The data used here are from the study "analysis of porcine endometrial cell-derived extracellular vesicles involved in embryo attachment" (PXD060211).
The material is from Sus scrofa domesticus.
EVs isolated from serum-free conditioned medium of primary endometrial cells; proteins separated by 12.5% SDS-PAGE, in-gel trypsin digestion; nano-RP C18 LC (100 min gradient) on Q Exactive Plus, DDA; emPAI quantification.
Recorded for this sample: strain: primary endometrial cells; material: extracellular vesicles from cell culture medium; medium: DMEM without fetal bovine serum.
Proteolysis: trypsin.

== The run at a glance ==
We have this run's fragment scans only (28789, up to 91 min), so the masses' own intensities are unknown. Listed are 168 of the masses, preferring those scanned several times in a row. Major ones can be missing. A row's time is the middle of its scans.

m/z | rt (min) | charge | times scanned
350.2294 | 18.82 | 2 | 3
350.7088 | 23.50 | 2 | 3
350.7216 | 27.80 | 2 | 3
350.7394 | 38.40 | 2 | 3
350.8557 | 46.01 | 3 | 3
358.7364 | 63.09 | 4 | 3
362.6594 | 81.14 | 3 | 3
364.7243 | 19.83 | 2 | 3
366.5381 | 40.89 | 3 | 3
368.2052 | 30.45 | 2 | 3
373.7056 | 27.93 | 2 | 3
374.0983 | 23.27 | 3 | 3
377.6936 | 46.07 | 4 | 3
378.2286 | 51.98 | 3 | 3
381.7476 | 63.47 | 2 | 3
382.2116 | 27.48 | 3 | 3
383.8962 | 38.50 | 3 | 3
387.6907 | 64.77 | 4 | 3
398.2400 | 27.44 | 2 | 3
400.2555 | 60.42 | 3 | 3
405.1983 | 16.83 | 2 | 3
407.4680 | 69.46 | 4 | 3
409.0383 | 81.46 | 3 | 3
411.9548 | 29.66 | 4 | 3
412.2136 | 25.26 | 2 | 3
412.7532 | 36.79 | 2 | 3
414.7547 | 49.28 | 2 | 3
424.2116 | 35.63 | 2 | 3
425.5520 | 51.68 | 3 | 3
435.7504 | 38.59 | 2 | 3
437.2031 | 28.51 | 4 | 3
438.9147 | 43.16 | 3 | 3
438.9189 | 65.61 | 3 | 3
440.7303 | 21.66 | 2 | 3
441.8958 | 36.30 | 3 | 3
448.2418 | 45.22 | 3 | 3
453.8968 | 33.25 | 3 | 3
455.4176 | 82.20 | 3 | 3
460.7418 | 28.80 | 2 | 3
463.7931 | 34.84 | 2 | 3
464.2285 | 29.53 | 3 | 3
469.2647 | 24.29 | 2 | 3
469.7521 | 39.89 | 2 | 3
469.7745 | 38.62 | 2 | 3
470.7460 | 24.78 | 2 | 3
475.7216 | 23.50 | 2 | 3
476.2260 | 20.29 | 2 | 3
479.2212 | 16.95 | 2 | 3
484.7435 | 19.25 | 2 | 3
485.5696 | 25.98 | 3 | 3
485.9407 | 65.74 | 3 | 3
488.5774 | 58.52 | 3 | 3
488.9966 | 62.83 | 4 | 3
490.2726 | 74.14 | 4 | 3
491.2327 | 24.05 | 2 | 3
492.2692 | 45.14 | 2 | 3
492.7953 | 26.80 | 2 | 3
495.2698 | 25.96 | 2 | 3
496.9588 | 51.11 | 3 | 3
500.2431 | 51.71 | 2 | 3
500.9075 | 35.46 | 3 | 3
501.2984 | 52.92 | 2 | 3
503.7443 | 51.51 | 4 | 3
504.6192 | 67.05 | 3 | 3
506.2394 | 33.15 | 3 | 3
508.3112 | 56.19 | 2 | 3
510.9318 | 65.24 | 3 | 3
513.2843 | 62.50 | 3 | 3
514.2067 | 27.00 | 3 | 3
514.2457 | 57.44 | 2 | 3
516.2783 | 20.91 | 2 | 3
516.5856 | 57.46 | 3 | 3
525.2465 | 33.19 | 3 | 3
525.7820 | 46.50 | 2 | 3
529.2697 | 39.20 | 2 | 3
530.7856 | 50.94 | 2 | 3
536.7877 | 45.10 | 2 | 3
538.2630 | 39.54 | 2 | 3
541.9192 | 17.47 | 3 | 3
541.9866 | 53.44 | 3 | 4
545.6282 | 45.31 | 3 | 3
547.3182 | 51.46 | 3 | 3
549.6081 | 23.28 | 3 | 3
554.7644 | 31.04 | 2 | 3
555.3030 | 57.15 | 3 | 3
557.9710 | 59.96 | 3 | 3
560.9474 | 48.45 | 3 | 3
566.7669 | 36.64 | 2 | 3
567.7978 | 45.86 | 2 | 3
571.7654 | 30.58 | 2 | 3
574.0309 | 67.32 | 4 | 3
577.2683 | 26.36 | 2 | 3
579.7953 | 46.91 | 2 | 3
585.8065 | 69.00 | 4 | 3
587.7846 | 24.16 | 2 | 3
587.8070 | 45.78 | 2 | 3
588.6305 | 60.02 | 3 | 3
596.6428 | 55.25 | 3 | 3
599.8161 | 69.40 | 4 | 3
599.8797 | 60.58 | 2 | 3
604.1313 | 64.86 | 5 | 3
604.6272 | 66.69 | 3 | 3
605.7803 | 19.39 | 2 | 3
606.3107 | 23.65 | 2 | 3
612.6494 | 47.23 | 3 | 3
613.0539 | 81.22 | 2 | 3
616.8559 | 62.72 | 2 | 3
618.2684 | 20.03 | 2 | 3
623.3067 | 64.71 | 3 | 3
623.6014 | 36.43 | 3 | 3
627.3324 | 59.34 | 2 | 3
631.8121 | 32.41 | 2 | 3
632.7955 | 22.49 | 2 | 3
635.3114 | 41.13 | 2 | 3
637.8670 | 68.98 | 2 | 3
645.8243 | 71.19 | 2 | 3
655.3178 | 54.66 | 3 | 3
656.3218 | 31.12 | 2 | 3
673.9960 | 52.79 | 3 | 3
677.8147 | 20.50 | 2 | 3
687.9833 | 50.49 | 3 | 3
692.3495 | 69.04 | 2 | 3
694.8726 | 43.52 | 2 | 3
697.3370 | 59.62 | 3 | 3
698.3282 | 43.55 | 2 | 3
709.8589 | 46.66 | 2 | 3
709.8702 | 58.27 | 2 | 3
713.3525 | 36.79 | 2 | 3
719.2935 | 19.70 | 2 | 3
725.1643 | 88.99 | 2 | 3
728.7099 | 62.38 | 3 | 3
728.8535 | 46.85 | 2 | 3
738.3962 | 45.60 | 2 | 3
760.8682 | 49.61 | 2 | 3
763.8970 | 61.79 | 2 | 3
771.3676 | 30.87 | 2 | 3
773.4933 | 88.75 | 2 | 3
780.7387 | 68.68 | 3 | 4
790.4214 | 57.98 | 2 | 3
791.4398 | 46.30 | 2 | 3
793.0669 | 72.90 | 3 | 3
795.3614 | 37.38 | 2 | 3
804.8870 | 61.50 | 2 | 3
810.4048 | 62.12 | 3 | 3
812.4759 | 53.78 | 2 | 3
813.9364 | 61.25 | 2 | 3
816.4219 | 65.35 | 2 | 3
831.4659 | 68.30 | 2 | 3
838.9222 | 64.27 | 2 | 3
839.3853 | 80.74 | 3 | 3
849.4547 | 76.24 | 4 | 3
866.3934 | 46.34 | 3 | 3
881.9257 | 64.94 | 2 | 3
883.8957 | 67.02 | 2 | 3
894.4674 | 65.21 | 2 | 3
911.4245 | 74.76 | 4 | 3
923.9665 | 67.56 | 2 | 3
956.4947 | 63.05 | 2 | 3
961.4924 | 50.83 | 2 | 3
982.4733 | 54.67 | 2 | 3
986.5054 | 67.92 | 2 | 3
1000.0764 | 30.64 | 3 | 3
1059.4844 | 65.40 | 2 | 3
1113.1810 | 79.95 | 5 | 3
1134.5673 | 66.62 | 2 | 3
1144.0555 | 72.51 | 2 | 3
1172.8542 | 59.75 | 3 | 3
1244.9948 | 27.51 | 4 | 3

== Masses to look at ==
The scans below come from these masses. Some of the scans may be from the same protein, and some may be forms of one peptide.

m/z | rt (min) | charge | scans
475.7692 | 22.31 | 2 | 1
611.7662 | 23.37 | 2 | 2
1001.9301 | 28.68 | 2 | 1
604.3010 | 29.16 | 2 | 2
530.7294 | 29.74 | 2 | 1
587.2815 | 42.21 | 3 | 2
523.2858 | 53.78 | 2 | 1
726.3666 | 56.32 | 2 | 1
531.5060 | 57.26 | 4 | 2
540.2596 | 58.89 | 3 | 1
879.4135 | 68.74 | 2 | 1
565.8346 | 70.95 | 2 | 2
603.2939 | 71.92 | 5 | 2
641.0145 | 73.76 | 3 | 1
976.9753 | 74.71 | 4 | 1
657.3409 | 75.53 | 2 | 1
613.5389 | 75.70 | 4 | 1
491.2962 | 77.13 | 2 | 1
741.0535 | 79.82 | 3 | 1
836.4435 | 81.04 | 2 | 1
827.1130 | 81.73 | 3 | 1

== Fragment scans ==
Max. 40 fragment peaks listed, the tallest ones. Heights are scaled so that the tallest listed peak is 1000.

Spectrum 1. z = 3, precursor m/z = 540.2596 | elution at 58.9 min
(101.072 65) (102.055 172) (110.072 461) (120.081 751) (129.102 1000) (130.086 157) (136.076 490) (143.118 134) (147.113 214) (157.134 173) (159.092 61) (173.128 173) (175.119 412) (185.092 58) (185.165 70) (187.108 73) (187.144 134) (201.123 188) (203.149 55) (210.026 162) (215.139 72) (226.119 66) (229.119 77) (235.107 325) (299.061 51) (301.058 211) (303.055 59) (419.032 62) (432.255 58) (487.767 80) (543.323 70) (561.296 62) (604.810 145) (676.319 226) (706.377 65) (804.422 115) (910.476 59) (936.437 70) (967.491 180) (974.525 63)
Identified fragments:
175.12	y1 +R
432.26	y4 +TVG
561.30	y5 +E
676.32	y6 +D
804.42	y7 +K
974.53	y9 +GL
487.77	y9++
604.81	y11++ +FS
235.11	a2
102.06	imm(E)
120.08	imm(F)
Possible identities:
#1 DFM(ox)FSGLKDETVGR as its M+1 isotope 99%
From: Protein XRP2 (A0A480E0X6)

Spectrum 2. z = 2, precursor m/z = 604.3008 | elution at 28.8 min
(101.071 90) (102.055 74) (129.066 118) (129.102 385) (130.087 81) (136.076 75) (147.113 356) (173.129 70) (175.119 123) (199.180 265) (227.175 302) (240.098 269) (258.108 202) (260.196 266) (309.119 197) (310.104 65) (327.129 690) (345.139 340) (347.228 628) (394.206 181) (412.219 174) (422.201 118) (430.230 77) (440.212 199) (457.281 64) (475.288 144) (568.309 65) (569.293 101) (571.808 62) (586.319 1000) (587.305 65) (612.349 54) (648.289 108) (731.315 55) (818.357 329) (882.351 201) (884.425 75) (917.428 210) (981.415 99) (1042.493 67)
Identified fragments:
175.12	y1 +R
648.29	y5
882.35	y7 +SM[+15.9949]
981.42	y8 +V
227.18	b2 +LL
818.36	y7-CH4SO
917.43	y8-CH4SO
199.18	a2
101.07	imm(Q)
Possible identities:
#1 LLVSM[+15.9949]C[+71.0371]QGNR 90%
From: Annexin (ANXA7, A0A8D1H0T0)

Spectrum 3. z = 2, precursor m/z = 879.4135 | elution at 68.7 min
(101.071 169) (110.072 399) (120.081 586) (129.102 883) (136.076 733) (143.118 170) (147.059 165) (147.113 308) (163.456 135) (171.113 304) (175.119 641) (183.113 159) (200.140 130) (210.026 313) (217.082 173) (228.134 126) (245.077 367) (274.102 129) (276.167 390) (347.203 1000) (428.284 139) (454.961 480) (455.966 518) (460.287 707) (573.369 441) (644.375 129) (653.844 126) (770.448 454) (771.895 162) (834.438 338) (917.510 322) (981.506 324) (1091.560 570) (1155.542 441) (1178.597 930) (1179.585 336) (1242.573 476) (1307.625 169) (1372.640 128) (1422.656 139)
Identified fragments:
175.12	y1 +R
276.17	y2 +T
347.20	y3 +A
460.29	y4 +L
573.37	y5 +I
834.44	y7 +NM[+15.9949]
981.51	y8 +F
1155.54	y9 +C[+71.0371]
1242.57	y10 +S
171.11	b2 +LG
770.45	y7-CH4SO
1091.56	y9-CH4SO
1178.60	y10-CH4SO
1422.66	y12-CH4SO
143.12	a2
274.10	internal-GTD
120.08	imm(F)
Possible identities:
#1 LGTDESC[+71.0371]FNM[+15.9949]ILATR 90%
From: Annexin (ANXA7, A0A8D1H0T0)

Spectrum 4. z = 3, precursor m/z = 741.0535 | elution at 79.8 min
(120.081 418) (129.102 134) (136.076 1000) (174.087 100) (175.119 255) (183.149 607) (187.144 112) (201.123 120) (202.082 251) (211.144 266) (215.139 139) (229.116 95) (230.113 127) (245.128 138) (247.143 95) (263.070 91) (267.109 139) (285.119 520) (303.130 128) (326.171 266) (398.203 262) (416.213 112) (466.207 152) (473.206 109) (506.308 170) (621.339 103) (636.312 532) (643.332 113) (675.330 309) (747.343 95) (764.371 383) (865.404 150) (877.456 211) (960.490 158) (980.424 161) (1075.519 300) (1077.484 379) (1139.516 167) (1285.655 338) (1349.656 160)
Identified fragments:
175.12	y1 +R
466.21	y4 +M(diox)GA
636.31	y6 +GI
764.37	y7 +Q
877.46	y8 +L
1139.52	y10 +DM(ox)
1349.66	y12 +PI
675.33	y12++
202.08	b2 +NS
303.13	b3 +T
416.21	b4 +I
747.34	y7-NH3
960.49	y9-CH4SO
1075.52	y10-CH4SO
1285.66	y12-CH4SO
643.33	y12-CH4SO++
285.12	b3-H2O
398.20	b4-H2O
174.09	a2
183.15	internal-PL-CO
187.14	internal-TI-CO
201.12	internal-ID-CO
211.14	internal-PL
215.14	internal-TI
229.12	internal-ID
245.13	internal-FP
247.14	internal-VF
263.07	internal-DM(ox)
326.17	internal-PID
473.21	internal-PIDM(ox)
120.08	imm(F)
Possible identities:
#1 NSTIVFPLPIDM(ox)LQGIM(diox)GAR 90%
From: Erythrocyte band 7 integral membrane protein isoform a (STOM_tv1, K9J6J2)

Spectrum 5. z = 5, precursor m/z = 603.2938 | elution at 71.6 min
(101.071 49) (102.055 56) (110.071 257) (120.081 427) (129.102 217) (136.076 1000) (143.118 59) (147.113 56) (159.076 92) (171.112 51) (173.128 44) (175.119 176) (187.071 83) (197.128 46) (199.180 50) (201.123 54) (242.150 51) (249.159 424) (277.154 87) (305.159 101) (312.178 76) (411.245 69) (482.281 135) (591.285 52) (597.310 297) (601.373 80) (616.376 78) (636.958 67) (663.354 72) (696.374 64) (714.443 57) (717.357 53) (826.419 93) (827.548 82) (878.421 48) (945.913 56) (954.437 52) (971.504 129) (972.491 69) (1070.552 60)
Identified fragments:
175.12	y1 +R
312.18	y2 +H
411.25	y3 +V
482.28	y4 +A
597.31	y5 +D
696.37	y6 +V
971.50	y9 +GAF
954.44	y17++
277.15	b2 +YI
826.42	b8
249.16	a2
143.12	internal-LG-CO
159.08	internal-DA-CO
171.11	internal-LG
187.07	internal-DA
591.29	internal-PEHVGA
102.06	imm(E)
110.07	imm(H)
120.08	imm(F)
136.08	imm(Y)
Possible identities:
#1 YIANLGHGLYPDM(ox)DPEHVGAFVDAVHR as its M+3 isotope 85%
From: Uroporphyrinogen decarboxylase (A0A4X1W4A1)

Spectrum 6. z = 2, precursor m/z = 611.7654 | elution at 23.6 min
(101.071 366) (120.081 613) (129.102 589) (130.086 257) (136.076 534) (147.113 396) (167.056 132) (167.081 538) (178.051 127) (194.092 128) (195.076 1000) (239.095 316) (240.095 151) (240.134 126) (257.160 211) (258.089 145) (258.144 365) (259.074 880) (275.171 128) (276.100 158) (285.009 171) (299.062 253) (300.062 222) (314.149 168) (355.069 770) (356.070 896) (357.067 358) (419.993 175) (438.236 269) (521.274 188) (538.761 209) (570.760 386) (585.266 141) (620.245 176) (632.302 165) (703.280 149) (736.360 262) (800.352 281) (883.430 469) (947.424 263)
Identified fragments:
147.11	y1 +K
275.17	y2 +Q
438.24	y3 +Y
585.27	y4 +M(ox)
800.35	y6 +SQ
947.42	y7 +F
276.10	b2 +QM(ox)
129.10	y1-H2O
130.09	y1-NH3
257.16	y2-H2O
258.14	y2-NH3
521.27	y4-CH4SO
736.36	y6-CH4SO
883.43	y7-CH4SO
258.09	b2-H2O
259.07	b2-NH3
620.25	b5-H2O
101.07	a1
120.08	imm(F)
136.08	imm(Y)
Possible identities:
#1 QM(ox)FSQM(ox)YQK 99%
From: Annexin (ANXA7, A0A8D1H0T0)

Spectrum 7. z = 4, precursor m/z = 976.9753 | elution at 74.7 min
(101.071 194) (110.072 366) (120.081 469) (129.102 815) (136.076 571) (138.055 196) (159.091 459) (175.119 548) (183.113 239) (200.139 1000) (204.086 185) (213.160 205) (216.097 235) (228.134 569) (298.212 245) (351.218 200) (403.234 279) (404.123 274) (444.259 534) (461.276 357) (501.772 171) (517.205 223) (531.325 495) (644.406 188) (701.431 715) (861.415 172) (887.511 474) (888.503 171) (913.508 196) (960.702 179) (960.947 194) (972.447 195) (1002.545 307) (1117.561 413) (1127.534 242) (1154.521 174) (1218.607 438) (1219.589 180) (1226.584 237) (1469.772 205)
Identified fragments:
175.12	y1 +R
403.23	y3 +VE
531.33	y4 +K
644.41	y5 +I
701.43	y6 +G
351.22	y6++
887.51	y7 +W
444.26	y7++
1002.55	y8 +D
501.77	y8++
1117.56	y9 +D
1218.61	y10 +T
228.13	b2 +NL
1469.77	b13
200.14	a2
216.10	internal-SQ
101.07	imm(Q)
110.07	imm(H)
159.09	imm(W)
Possible identities:
#1 NLSQILSDREEIAHNM[+15.9949]QC[+71.0371]TLDDATDDWGIKVER as its M+2 isotope 60%
#2 NLSQILSDREEIAHN[+0.9840]M[+15.9949]QC[+71.0371]TLDDATDDWGIKVER as its M+1 isotope 20%
Deamidation and a 13C precursor both add about 1 Da.
From: Erythrocyte band 7 integral membrane protein isoform a (STOM_tv1, K9J6J2), if the peptide is right

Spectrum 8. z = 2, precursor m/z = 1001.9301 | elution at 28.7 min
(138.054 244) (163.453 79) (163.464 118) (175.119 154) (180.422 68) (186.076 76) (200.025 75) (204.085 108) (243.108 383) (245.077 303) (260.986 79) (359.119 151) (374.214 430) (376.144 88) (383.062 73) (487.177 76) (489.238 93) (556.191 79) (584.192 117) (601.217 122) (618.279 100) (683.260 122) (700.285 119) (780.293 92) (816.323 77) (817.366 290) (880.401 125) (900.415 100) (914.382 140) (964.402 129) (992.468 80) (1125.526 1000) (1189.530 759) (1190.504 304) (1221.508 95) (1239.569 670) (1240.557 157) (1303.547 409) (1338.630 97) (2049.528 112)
Identified fragments:
175.12	y1 +R
374.21	y3 +AQ
489.24	y4 +D
618.28	y5 +E
817.37	y7 +AQ
964.40	y8 +M(ox)
1189.53	y10 +PQ
1303.55	y11 +N
245.08	b2 +DE
359.12	b3 +N
487.18	b4 +Q
601.22	b5 +N
700.29	b6 +V
900.42	y8-CH4SO
1125.53	y10-CH4SO
1239.57	y11-CH4SO
1338.63	y12-CH4SO
584.19	b5-NH3
683.26	b6-NH3
243.11	internal-NQ
Possible identities:
#1 DENQNVNPQM(ox)AQEDAQR 99%
From: Annexin (ANXA7, A0A8D1H0T0)

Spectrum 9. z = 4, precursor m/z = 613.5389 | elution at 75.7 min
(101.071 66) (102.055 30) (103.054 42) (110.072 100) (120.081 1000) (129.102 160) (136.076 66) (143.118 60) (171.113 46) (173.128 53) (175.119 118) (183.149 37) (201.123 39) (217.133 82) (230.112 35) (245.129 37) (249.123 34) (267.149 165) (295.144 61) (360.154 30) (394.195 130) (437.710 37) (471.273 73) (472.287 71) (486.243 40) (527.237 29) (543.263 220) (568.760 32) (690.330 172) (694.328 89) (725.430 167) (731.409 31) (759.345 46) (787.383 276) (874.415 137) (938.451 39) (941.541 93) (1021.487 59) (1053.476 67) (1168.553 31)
Identified fragments: nothing assigned
Possible identities: unidentified
Some peaks fit a peptide that may have been co-isolated: FFNREPFDTQFFSPFGSSHR (4+), giving y1 175.12, b2 295.14, y4 486.24, y5 543.26, y6 690.33, b5 694.33, y7 787.38, y8 874.42, b7 938.45, y9 1021.49, b8 1053.48, y10 1168.55

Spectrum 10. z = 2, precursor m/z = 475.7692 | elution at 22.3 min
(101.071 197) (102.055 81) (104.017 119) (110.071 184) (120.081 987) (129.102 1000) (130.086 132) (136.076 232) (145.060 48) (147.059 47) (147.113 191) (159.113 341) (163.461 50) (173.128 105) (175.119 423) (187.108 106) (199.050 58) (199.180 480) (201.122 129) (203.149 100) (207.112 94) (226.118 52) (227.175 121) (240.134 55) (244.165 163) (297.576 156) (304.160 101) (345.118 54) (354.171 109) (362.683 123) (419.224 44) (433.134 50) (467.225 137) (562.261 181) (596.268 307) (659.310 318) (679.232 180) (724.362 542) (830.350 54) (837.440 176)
Identified fragments:
175.12	y1 +R
304.16	y2 +E
467.23	y3 +Y
596.27	y4 +E
724.36	y5 +K
362.68	y5++
837.44	y6 +I
419.22	y6++
227.18	b2 +II
354.17	y5-NH3++
199.18	a2
102.06	imm(E)
136.08	imm(Y)
Possible identities:
#1 IIKEYER 99%
From: Erythrocyte band 7 integral membrane protein isoform a (STOM_tv1, K9J6J2)

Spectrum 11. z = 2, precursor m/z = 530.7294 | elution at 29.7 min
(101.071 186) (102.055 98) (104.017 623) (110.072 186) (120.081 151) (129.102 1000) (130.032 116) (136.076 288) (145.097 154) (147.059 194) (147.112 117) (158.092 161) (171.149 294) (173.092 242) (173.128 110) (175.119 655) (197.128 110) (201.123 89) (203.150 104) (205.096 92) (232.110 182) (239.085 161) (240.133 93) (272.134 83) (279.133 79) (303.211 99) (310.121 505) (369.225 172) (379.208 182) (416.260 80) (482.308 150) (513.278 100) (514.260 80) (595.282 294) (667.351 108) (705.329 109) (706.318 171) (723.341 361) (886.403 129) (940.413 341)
Identified fragments:
175.12	y1 +R
379.21	y3 +FG
595.28	y5 +SE
723.34	y6 +Q
886.40	y7 +Y
158.09	y1-NH3
705.33	y6-H2O
706.32	y6-NH3
147.06	a1
310.12	a2
101.07	imm(Q)
102.06	imm(E)
120.08	imm(F)
136.08	imm(Y)
Possible identities:
#1 C[+71.0371]YQSEFGR 90%
From: Annexin (ANXA7, A0A8D1H0T0)

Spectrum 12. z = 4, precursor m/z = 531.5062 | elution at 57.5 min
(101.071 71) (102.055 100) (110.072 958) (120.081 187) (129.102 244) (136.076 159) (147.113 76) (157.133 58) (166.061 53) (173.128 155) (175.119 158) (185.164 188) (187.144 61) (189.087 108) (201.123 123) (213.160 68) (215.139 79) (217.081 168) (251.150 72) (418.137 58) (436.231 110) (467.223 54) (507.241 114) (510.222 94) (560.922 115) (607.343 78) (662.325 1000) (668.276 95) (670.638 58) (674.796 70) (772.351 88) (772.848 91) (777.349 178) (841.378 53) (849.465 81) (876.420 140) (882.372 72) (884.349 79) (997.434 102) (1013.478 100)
Identified fragments:
175.12	y1 +R
436.23	y3 +NF
662.33	y5 +PE
777.35	y6 +D
876.42	y7 +V
1013.48	y8 +H
507.24	y8++
772.35	y12++
560.92	y13+++ +H
670.64	y16+++ +SEL
201.12	b2 +LS
997.43	b8
173.13	a2
189.09	internal-SE-CO
217.08	internal-SE
251.15	internal-LH
418.14	internal-C[+71.0371]DQ
467.22	internal-SELH
101.07	imm(Q)
102.06	imm(E)
110.07	imm(H)
120.08	imm(F)
772.85	y12++ isotope
Possible identities:
#1 LSELHC[+71.0371]DQLHVDPENFR 90%
From: Hemoglobin subunit beta (HBB, P02067) (or a close relative)

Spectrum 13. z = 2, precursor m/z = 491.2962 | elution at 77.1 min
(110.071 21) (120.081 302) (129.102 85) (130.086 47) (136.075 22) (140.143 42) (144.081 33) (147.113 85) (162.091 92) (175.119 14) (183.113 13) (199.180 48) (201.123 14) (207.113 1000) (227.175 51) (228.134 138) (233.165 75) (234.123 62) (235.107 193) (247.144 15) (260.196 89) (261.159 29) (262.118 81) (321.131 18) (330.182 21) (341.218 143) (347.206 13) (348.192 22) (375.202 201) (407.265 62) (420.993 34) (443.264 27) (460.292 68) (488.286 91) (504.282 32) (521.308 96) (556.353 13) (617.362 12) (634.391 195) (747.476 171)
Identified fragments:
147.11	y1 +K
260.20	y2 +I
407.27	y3 +F
521.31	y4 +N
261.16	y4++
634.39	y5 +L
747.48	y6 +I
235.11	b2 +SF
348.19	b3 +I
129.10	y1-H2O
130.09	y1-NH3
504.28	y4-NH3
617.36	y5-NH3
330.18	b3-H2O
443.26	b4-H2O
207.11	a2
199.18	internal-IL-CO
227.18	internal-IL
228.13	internal-LN
234.12	internal-NF-CO
262.12	internal-NF
341.22	internal-ILN
375.20	internal-LNF
488.29	internal-FILN
120.08	imm(F)
Possible identities:
#1 SFILNFIK 90%
From: Vitamin K-dependent protein C (PROC, Q9GLP2)

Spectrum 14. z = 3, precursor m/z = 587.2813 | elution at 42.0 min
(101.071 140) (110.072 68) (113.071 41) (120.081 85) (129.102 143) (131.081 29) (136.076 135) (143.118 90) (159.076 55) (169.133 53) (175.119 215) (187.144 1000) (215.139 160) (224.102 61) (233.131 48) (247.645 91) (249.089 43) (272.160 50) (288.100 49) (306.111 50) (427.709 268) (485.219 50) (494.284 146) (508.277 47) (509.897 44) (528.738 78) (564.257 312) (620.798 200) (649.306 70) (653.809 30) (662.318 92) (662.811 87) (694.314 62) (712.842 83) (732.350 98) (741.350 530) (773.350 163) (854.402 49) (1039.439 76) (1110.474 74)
Identified fragments:
175.12	y1 +R
494.28	y3 +YR
247.65	y3++
854.40	y7
427.71	y7++
485.22	y8++ +D
528.74	y9++ +S
564.26	y10++ +A
620.80	y11++ +I
694.31	y12++ +M(ox)
773.35	y14++ +GT
215.14	b2 +TL
272.16	b3 +G
649.31	y5-NH3
1039.44	y9-NH3
1110.47	y10-NH3
662.32	y12-CH4SO++
741.35	y14-CH4SO++
187.14	a2
131.08	internal-GT-CO
159.08	internal-GT
249.09	internal-TM(ox)
288.10	internal-GTM(ox)-H2O
306.11	internal-GTM(ox)
136.08	imm(Y)
Possible identities:
#1 TLGTM(ox)IASDTSGDYRR 99%
From: Annexin (ANXA7, A0A8D1H0T0)

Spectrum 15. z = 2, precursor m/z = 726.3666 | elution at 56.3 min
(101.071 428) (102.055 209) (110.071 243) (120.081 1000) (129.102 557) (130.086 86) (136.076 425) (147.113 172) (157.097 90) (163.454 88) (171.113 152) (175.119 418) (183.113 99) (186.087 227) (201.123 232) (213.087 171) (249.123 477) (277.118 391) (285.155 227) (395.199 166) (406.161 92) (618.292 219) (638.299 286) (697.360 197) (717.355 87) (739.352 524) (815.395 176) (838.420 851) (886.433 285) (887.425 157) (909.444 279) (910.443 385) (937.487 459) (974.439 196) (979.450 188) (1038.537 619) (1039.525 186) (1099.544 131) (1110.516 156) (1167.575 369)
Identified fragments:
175.12	y1 +R
395.20	y3 +GY
638.30	y5 +GW
739.35	y6 +T
838.42	y7 +V
937.49	y8 +V
1038.54	y9 +T
1167.58	y10 +E
157.10	b2 +VG
285.16	b3 +Q
1039.53	b10-H2O
129.10	a2
717.36	precursor-H2O++
183.11	internal-TV-H2O
186.09	internal-GQ
201.12	internal-TV
101.07	imm(Q)
102.06	imm(E)
136.08	imm(Y)
Possible identities:
#1 VGQETVVTGWGYR 99%
From: Vitamin K-dependent protein C (PROC, Q9GLP2)

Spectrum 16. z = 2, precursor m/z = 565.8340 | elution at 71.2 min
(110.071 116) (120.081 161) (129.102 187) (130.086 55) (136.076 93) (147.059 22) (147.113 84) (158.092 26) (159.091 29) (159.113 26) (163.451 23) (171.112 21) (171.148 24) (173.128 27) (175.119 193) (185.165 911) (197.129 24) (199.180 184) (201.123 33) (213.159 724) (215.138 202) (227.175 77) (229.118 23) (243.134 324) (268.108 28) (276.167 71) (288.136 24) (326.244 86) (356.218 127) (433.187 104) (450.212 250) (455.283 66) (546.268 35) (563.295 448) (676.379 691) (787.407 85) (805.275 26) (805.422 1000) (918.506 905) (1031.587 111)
Identified fragments:
175.12	y1 +R
276.17	y2 +T
450.21	y3 +C[+71.0371]
563.30	y4 +L
676.38	y5 +I
805.42	y6 +E
918.51	y7 +I
1031.59	y8 +L
213.16	b2 +VL
326.24	b3 +I
455.28	b4 +E
158.09	y1-NH3
433.19	y3-NH3
546.27	y4-NH3
787.41	y6-H2O
185.17	a2
199.18	internal-LI-CO
215.14	internal-IE-CO
227.18	internal-LI
243.13	internal-IE
288.14	internal-LC[+71.0371]
356.22	internal-LIE
Possible identities:
#1 VLIEILC[+71.0371]TR 90%
From: Annexin (ANXA7, A0A8D1H0T0)

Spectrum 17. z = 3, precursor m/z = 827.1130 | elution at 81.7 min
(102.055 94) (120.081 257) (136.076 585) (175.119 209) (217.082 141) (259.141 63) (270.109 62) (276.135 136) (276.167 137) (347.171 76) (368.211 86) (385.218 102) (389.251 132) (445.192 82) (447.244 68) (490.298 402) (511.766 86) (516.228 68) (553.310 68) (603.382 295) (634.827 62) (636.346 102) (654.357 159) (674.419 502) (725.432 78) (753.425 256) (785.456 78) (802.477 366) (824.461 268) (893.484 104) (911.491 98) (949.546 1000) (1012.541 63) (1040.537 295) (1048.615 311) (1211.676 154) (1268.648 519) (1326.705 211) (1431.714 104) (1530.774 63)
Identified fragments:
175.12	y1 +R
276.17	y2 +T
389.25	y3 +L
490.30	y4 +T
603.38	y5 +I
674.42	y6 +A
802.48	y7 +Q
949.55	y8 +F
1048.62	y9 +V
1211.68	y10 +Y
1326.71	y11 +D
385.22	b3 +LRD
553.31	b5 +PA
654.36	b6 +T
753.43	b7 +V
824.46	b8 +A
911.49	b9 +S
1040.54	b10 +E
1268.65	b12 +LD
634.83	b12++
1431.71	b13 +Y
1530.77	b14 +V
259.14	y2-NH3
785.46	y7-NH3
636.35	b6-H2O
368.21	b7-H2O++
893.48	b9-H2O
447.24	b9-H2O++
511.77	b10-H2O++
725.43	a7
1012.54	a10
217.08	internal-SE
276.14	internal-FQ
347.17	internal-FQA
445.19	internal-SELD
102.06	imm(E)
120.08	imm(F)
136.08	imm(Y)
Possible identities:
#1 LRDPATVASELDYVFQAITLTR 99%
From: Uroporphyrinogen decarboxylase (A0A4X1W4A1)

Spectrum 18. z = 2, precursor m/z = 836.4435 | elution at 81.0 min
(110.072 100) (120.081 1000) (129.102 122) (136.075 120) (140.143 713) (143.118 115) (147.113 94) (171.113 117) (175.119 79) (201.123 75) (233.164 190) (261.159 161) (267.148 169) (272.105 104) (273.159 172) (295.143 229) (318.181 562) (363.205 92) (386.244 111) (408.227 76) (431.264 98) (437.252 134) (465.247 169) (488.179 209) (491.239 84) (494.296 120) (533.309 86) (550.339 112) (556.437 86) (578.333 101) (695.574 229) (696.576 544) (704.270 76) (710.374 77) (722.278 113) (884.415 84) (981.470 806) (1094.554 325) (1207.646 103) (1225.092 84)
Identified fragments:
147.11	y1 +K
494.30	y4 +SFI
710.37	y6 +TD
884.42	y7 +C[+71.0371]
981.47	y8 +P
491.24	y8++
1094.55	y9 +L
1207.65	y10 +I
171.11	b2 +GL
318.18	b3 +F
465.25	b4 +F
578.33	b5 +I
129.10	y1-H2O
143.12	a2
437.25	a4
550.34	a5
233.16	internal-LF-CO
261.16	internal-LF
267.15	internal-FF-CO
272.11	internal-PC[+71.0371]
295.14	internal-FF
408.23	internal-LFF
488.18	internal-PC[+71.0371]TD
722.28	internal-PC[+71.0371]TDSF
120.08	imm(F)
Possible identities:
#1 GLFFILPC[+71.0371]TDSFIK 90%
From: Erythrocyte band 7 integral membrane protein isoform a (STOM_tv1, K9J6J2)

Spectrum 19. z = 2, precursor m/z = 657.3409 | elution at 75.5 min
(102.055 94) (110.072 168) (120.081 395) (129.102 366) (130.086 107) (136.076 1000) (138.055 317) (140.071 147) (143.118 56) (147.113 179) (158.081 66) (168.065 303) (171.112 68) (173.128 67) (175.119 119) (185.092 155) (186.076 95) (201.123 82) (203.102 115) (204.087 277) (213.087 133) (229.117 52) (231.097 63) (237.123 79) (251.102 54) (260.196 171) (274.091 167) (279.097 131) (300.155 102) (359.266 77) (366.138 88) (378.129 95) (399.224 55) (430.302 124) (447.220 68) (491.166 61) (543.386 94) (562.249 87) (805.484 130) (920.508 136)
Identified fragments:
147.11	y1 +K
260.20	y2 +L
359.27	y3 +V
430.30	y4 +A
543.39	y5 +I
805.48	y7 +FD
920.51	y8 +D
231.10	b2 +ET
129.10	y1-H2O
130.09	y1-NH3
213.09	b2-H2O
102.06	a1
203.10	a2
143.12	internal-AV-CO
171.11	internal-AV
201.12	internal-DI-CO
229.12	internal-DI
251.10	internal-YD-CO
279.10	internal-YD
300.16	internal-DIA
378.13	internal-DFD
399.22	internal-DIAV
447.22	internal-FDIA
120.08	imm(F)
136.08	imm(Y)
Possible identities:
#1 ETYDFDIAVLK 90%
From: Coagulation factor X (A0A4X1TZH5)

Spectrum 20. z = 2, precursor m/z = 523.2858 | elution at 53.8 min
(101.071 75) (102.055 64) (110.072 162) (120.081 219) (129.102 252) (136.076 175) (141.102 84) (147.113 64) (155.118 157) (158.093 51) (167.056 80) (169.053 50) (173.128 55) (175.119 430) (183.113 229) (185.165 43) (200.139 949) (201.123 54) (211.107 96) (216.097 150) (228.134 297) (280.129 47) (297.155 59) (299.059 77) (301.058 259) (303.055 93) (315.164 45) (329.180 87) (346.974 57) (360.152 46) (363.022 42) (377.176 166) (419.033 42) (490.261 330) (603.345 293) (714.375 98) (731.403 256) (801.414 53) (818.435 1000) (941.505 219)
Identified fragments:
175.12	y1 +R
377.18	y3 +SD
490.26	y4 +L
603.35	y5 +I
731.40	y6 +Q
818.44	y7 +S
228.13	b2 +NL
315.16	b3 +S
158.09	y1-NH3
360.15	y3-NH3
714.38	y6-NH3
801.41	y7-NH3
211.11	b2-NH3
297.16	b3-H2O
200.14	a2
173.13	internal-LS-CO
183.11	internal-LS-H2O
201.12	internal-LS
216.10	internal-SQ
329.18	internal-LSQ
101.07	imm(Q)
Possible identities:
#1 NLSQILSDR 99%
From: Erythrocyte band 7 integral membrane protein isoform a (STOM_tv1, K9J6J2)

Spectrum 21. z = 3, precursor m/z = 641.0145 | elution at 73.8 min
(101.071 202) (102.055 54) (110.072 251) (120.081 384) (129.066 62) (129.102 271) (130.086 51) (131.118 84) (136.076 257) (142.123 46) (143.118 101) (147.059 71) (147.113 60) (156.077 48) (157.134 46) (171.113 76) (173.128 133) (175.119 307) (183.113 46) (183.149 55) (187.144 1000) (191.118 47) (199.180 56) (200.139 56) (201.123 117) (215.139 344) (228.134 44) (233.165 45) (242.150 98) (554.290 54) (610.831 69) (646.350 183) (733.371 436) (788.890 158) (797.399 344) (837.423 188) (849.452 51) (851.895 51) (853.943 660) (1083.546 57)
Identified fragments:
175.12	y1 +R
837.42	y7
554.29	y9++ +NR
610.83	y10++ +L
646.35	y11++ +A
733.37	y12++ +C[+71.0371]
797.40	y13++ +Q
853.94	y14++ +L
215.14	b2 +TI
788.89	y13-NH3++
187.14	a2
200.14	internal-LN-CO
228.13	internal-LN
242.15	internal-LQ
101.07	imm(Q)
102.06	imm(E)
120.08	imm(F)
Possible identities:
#1 TILQC[+71.0371]ALNRPAFFAER 90%
From: Annexin (ANXA7, A0A8D1H0T0)

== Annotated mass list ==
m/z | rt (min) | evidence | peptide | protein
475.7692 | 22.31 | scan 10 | IIKEYER | Erythrocyte band 7 integral membrane protein isoform a (K9J6J2)
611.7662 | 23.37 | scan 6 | QM(ox)FSQM(ox)YQK | ANXA7
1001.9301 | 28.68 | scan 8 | DENQNVNPQM(ox)AQEDAQR | ANXA7
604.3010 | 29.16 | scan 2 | LLVSM[+15.9949]C[+71.0371]QGNR | ANXA7
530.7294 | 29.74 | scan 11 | C[+71.0371]YQSEFGR | ANXA7
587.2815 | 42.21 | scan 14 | TLGTM(ox)IASDTSGDYRR | ANXA7
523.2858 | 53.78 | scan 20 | NLSQILSDR | Erythrocyte band 7 integral membrane protein isoform a (K9J6J2)
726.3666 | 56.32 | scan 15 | VGQETVVTGWGYR | PROC
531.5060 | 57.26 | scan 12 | LSELHC[+71.0371]DQLHVDPENFR | HBB (or a close relative)
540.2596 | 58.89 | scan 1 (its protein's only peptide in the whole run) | DFM(ox)FSGLKDETVGR as its M+1 isotope | Protein XRP2 (A0A480E0X6) (rests on one peptide)
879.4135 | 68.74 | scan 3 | LGTDESC[+71.0371]FNM[+15.9949]ILATR | ANXA7
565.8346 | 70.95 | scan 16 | VLIEILC[+71.0371]TR | ANXA7
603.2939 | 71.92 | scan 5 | YIANLGHGLYPDM(ox)DPEHVGAFVDAVHR as its M+3 isotope | Uroporphyrinogen decarboxylase (A0A4X1W4A1)
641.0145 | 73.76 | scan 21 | TILQC[+71.0371]ALNRPAFFAER | ANXA7
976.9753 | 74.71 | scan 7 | NLSQILSDREEIAHNM[+15.9949]QC[+71.0371]TLDDATDDWGIKVER as its M+2 isotope (uncertain) | Erythrocyte band 7 integral membrane protein isoform a (K9J6J2), if the peptide is right
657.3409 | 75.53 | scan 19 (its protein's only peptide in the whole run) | ETYDFDIAVLK | Coagulation factor X (A0A4X1TZH5) (rests on one peptide)
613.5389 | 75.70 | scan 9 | unlabelled | -
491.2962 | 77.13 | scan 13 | SFILNFIK | PROC
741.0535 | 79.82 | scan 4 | NSTIVFPLPIDM(ox)LQGIM(diox)GAR | Erythrocyte band 7 integral membrane protein isoform a (K9J6J2)
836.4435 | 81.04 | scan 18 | GLFFILPC[+71.0371]TDSFIK | Erythrocyte band 7 integral membrane protein isoform a (K9J6J2)
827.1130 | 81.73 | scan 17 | LRDPATVASELDYVFQAITLTR | Uroporphyrinogen decarboxylase (A0A4X1W4A1)

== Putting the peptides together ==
- Scans 2, 3, 6, 8, 11, 14, 16 and 21: 8 peptides of Annexin (ANXA7, A0A8D1H0T0). These scans cover residues 357-365, 376-383, 400-426, 435-449, 487-502 and 534-558 of its 566 residues.
- Scans 4, 10, 18 and 20: 4 peptides of Erythrocyte band 7 integral membrane protein isoform a (STOM_tv1, K9J6J2). These scans cover residues 56-62, 80-93, 159-167 and 264-283 of its 284 residues. Scan 7 may belong here too.
- Scans 5 and 17: 2 peptides of Uroporphyrinogen decarboxylase (A0A4X1W4A1). These scans cover residues 121-142 and 333-359 of its 368 residues.
- Scans 13 and 15: 2 peptides of Vitamin K-dependent protein C (PROC, Q9GLP2). These scans cover residues 335-347 and 355-362 of its 459 residues.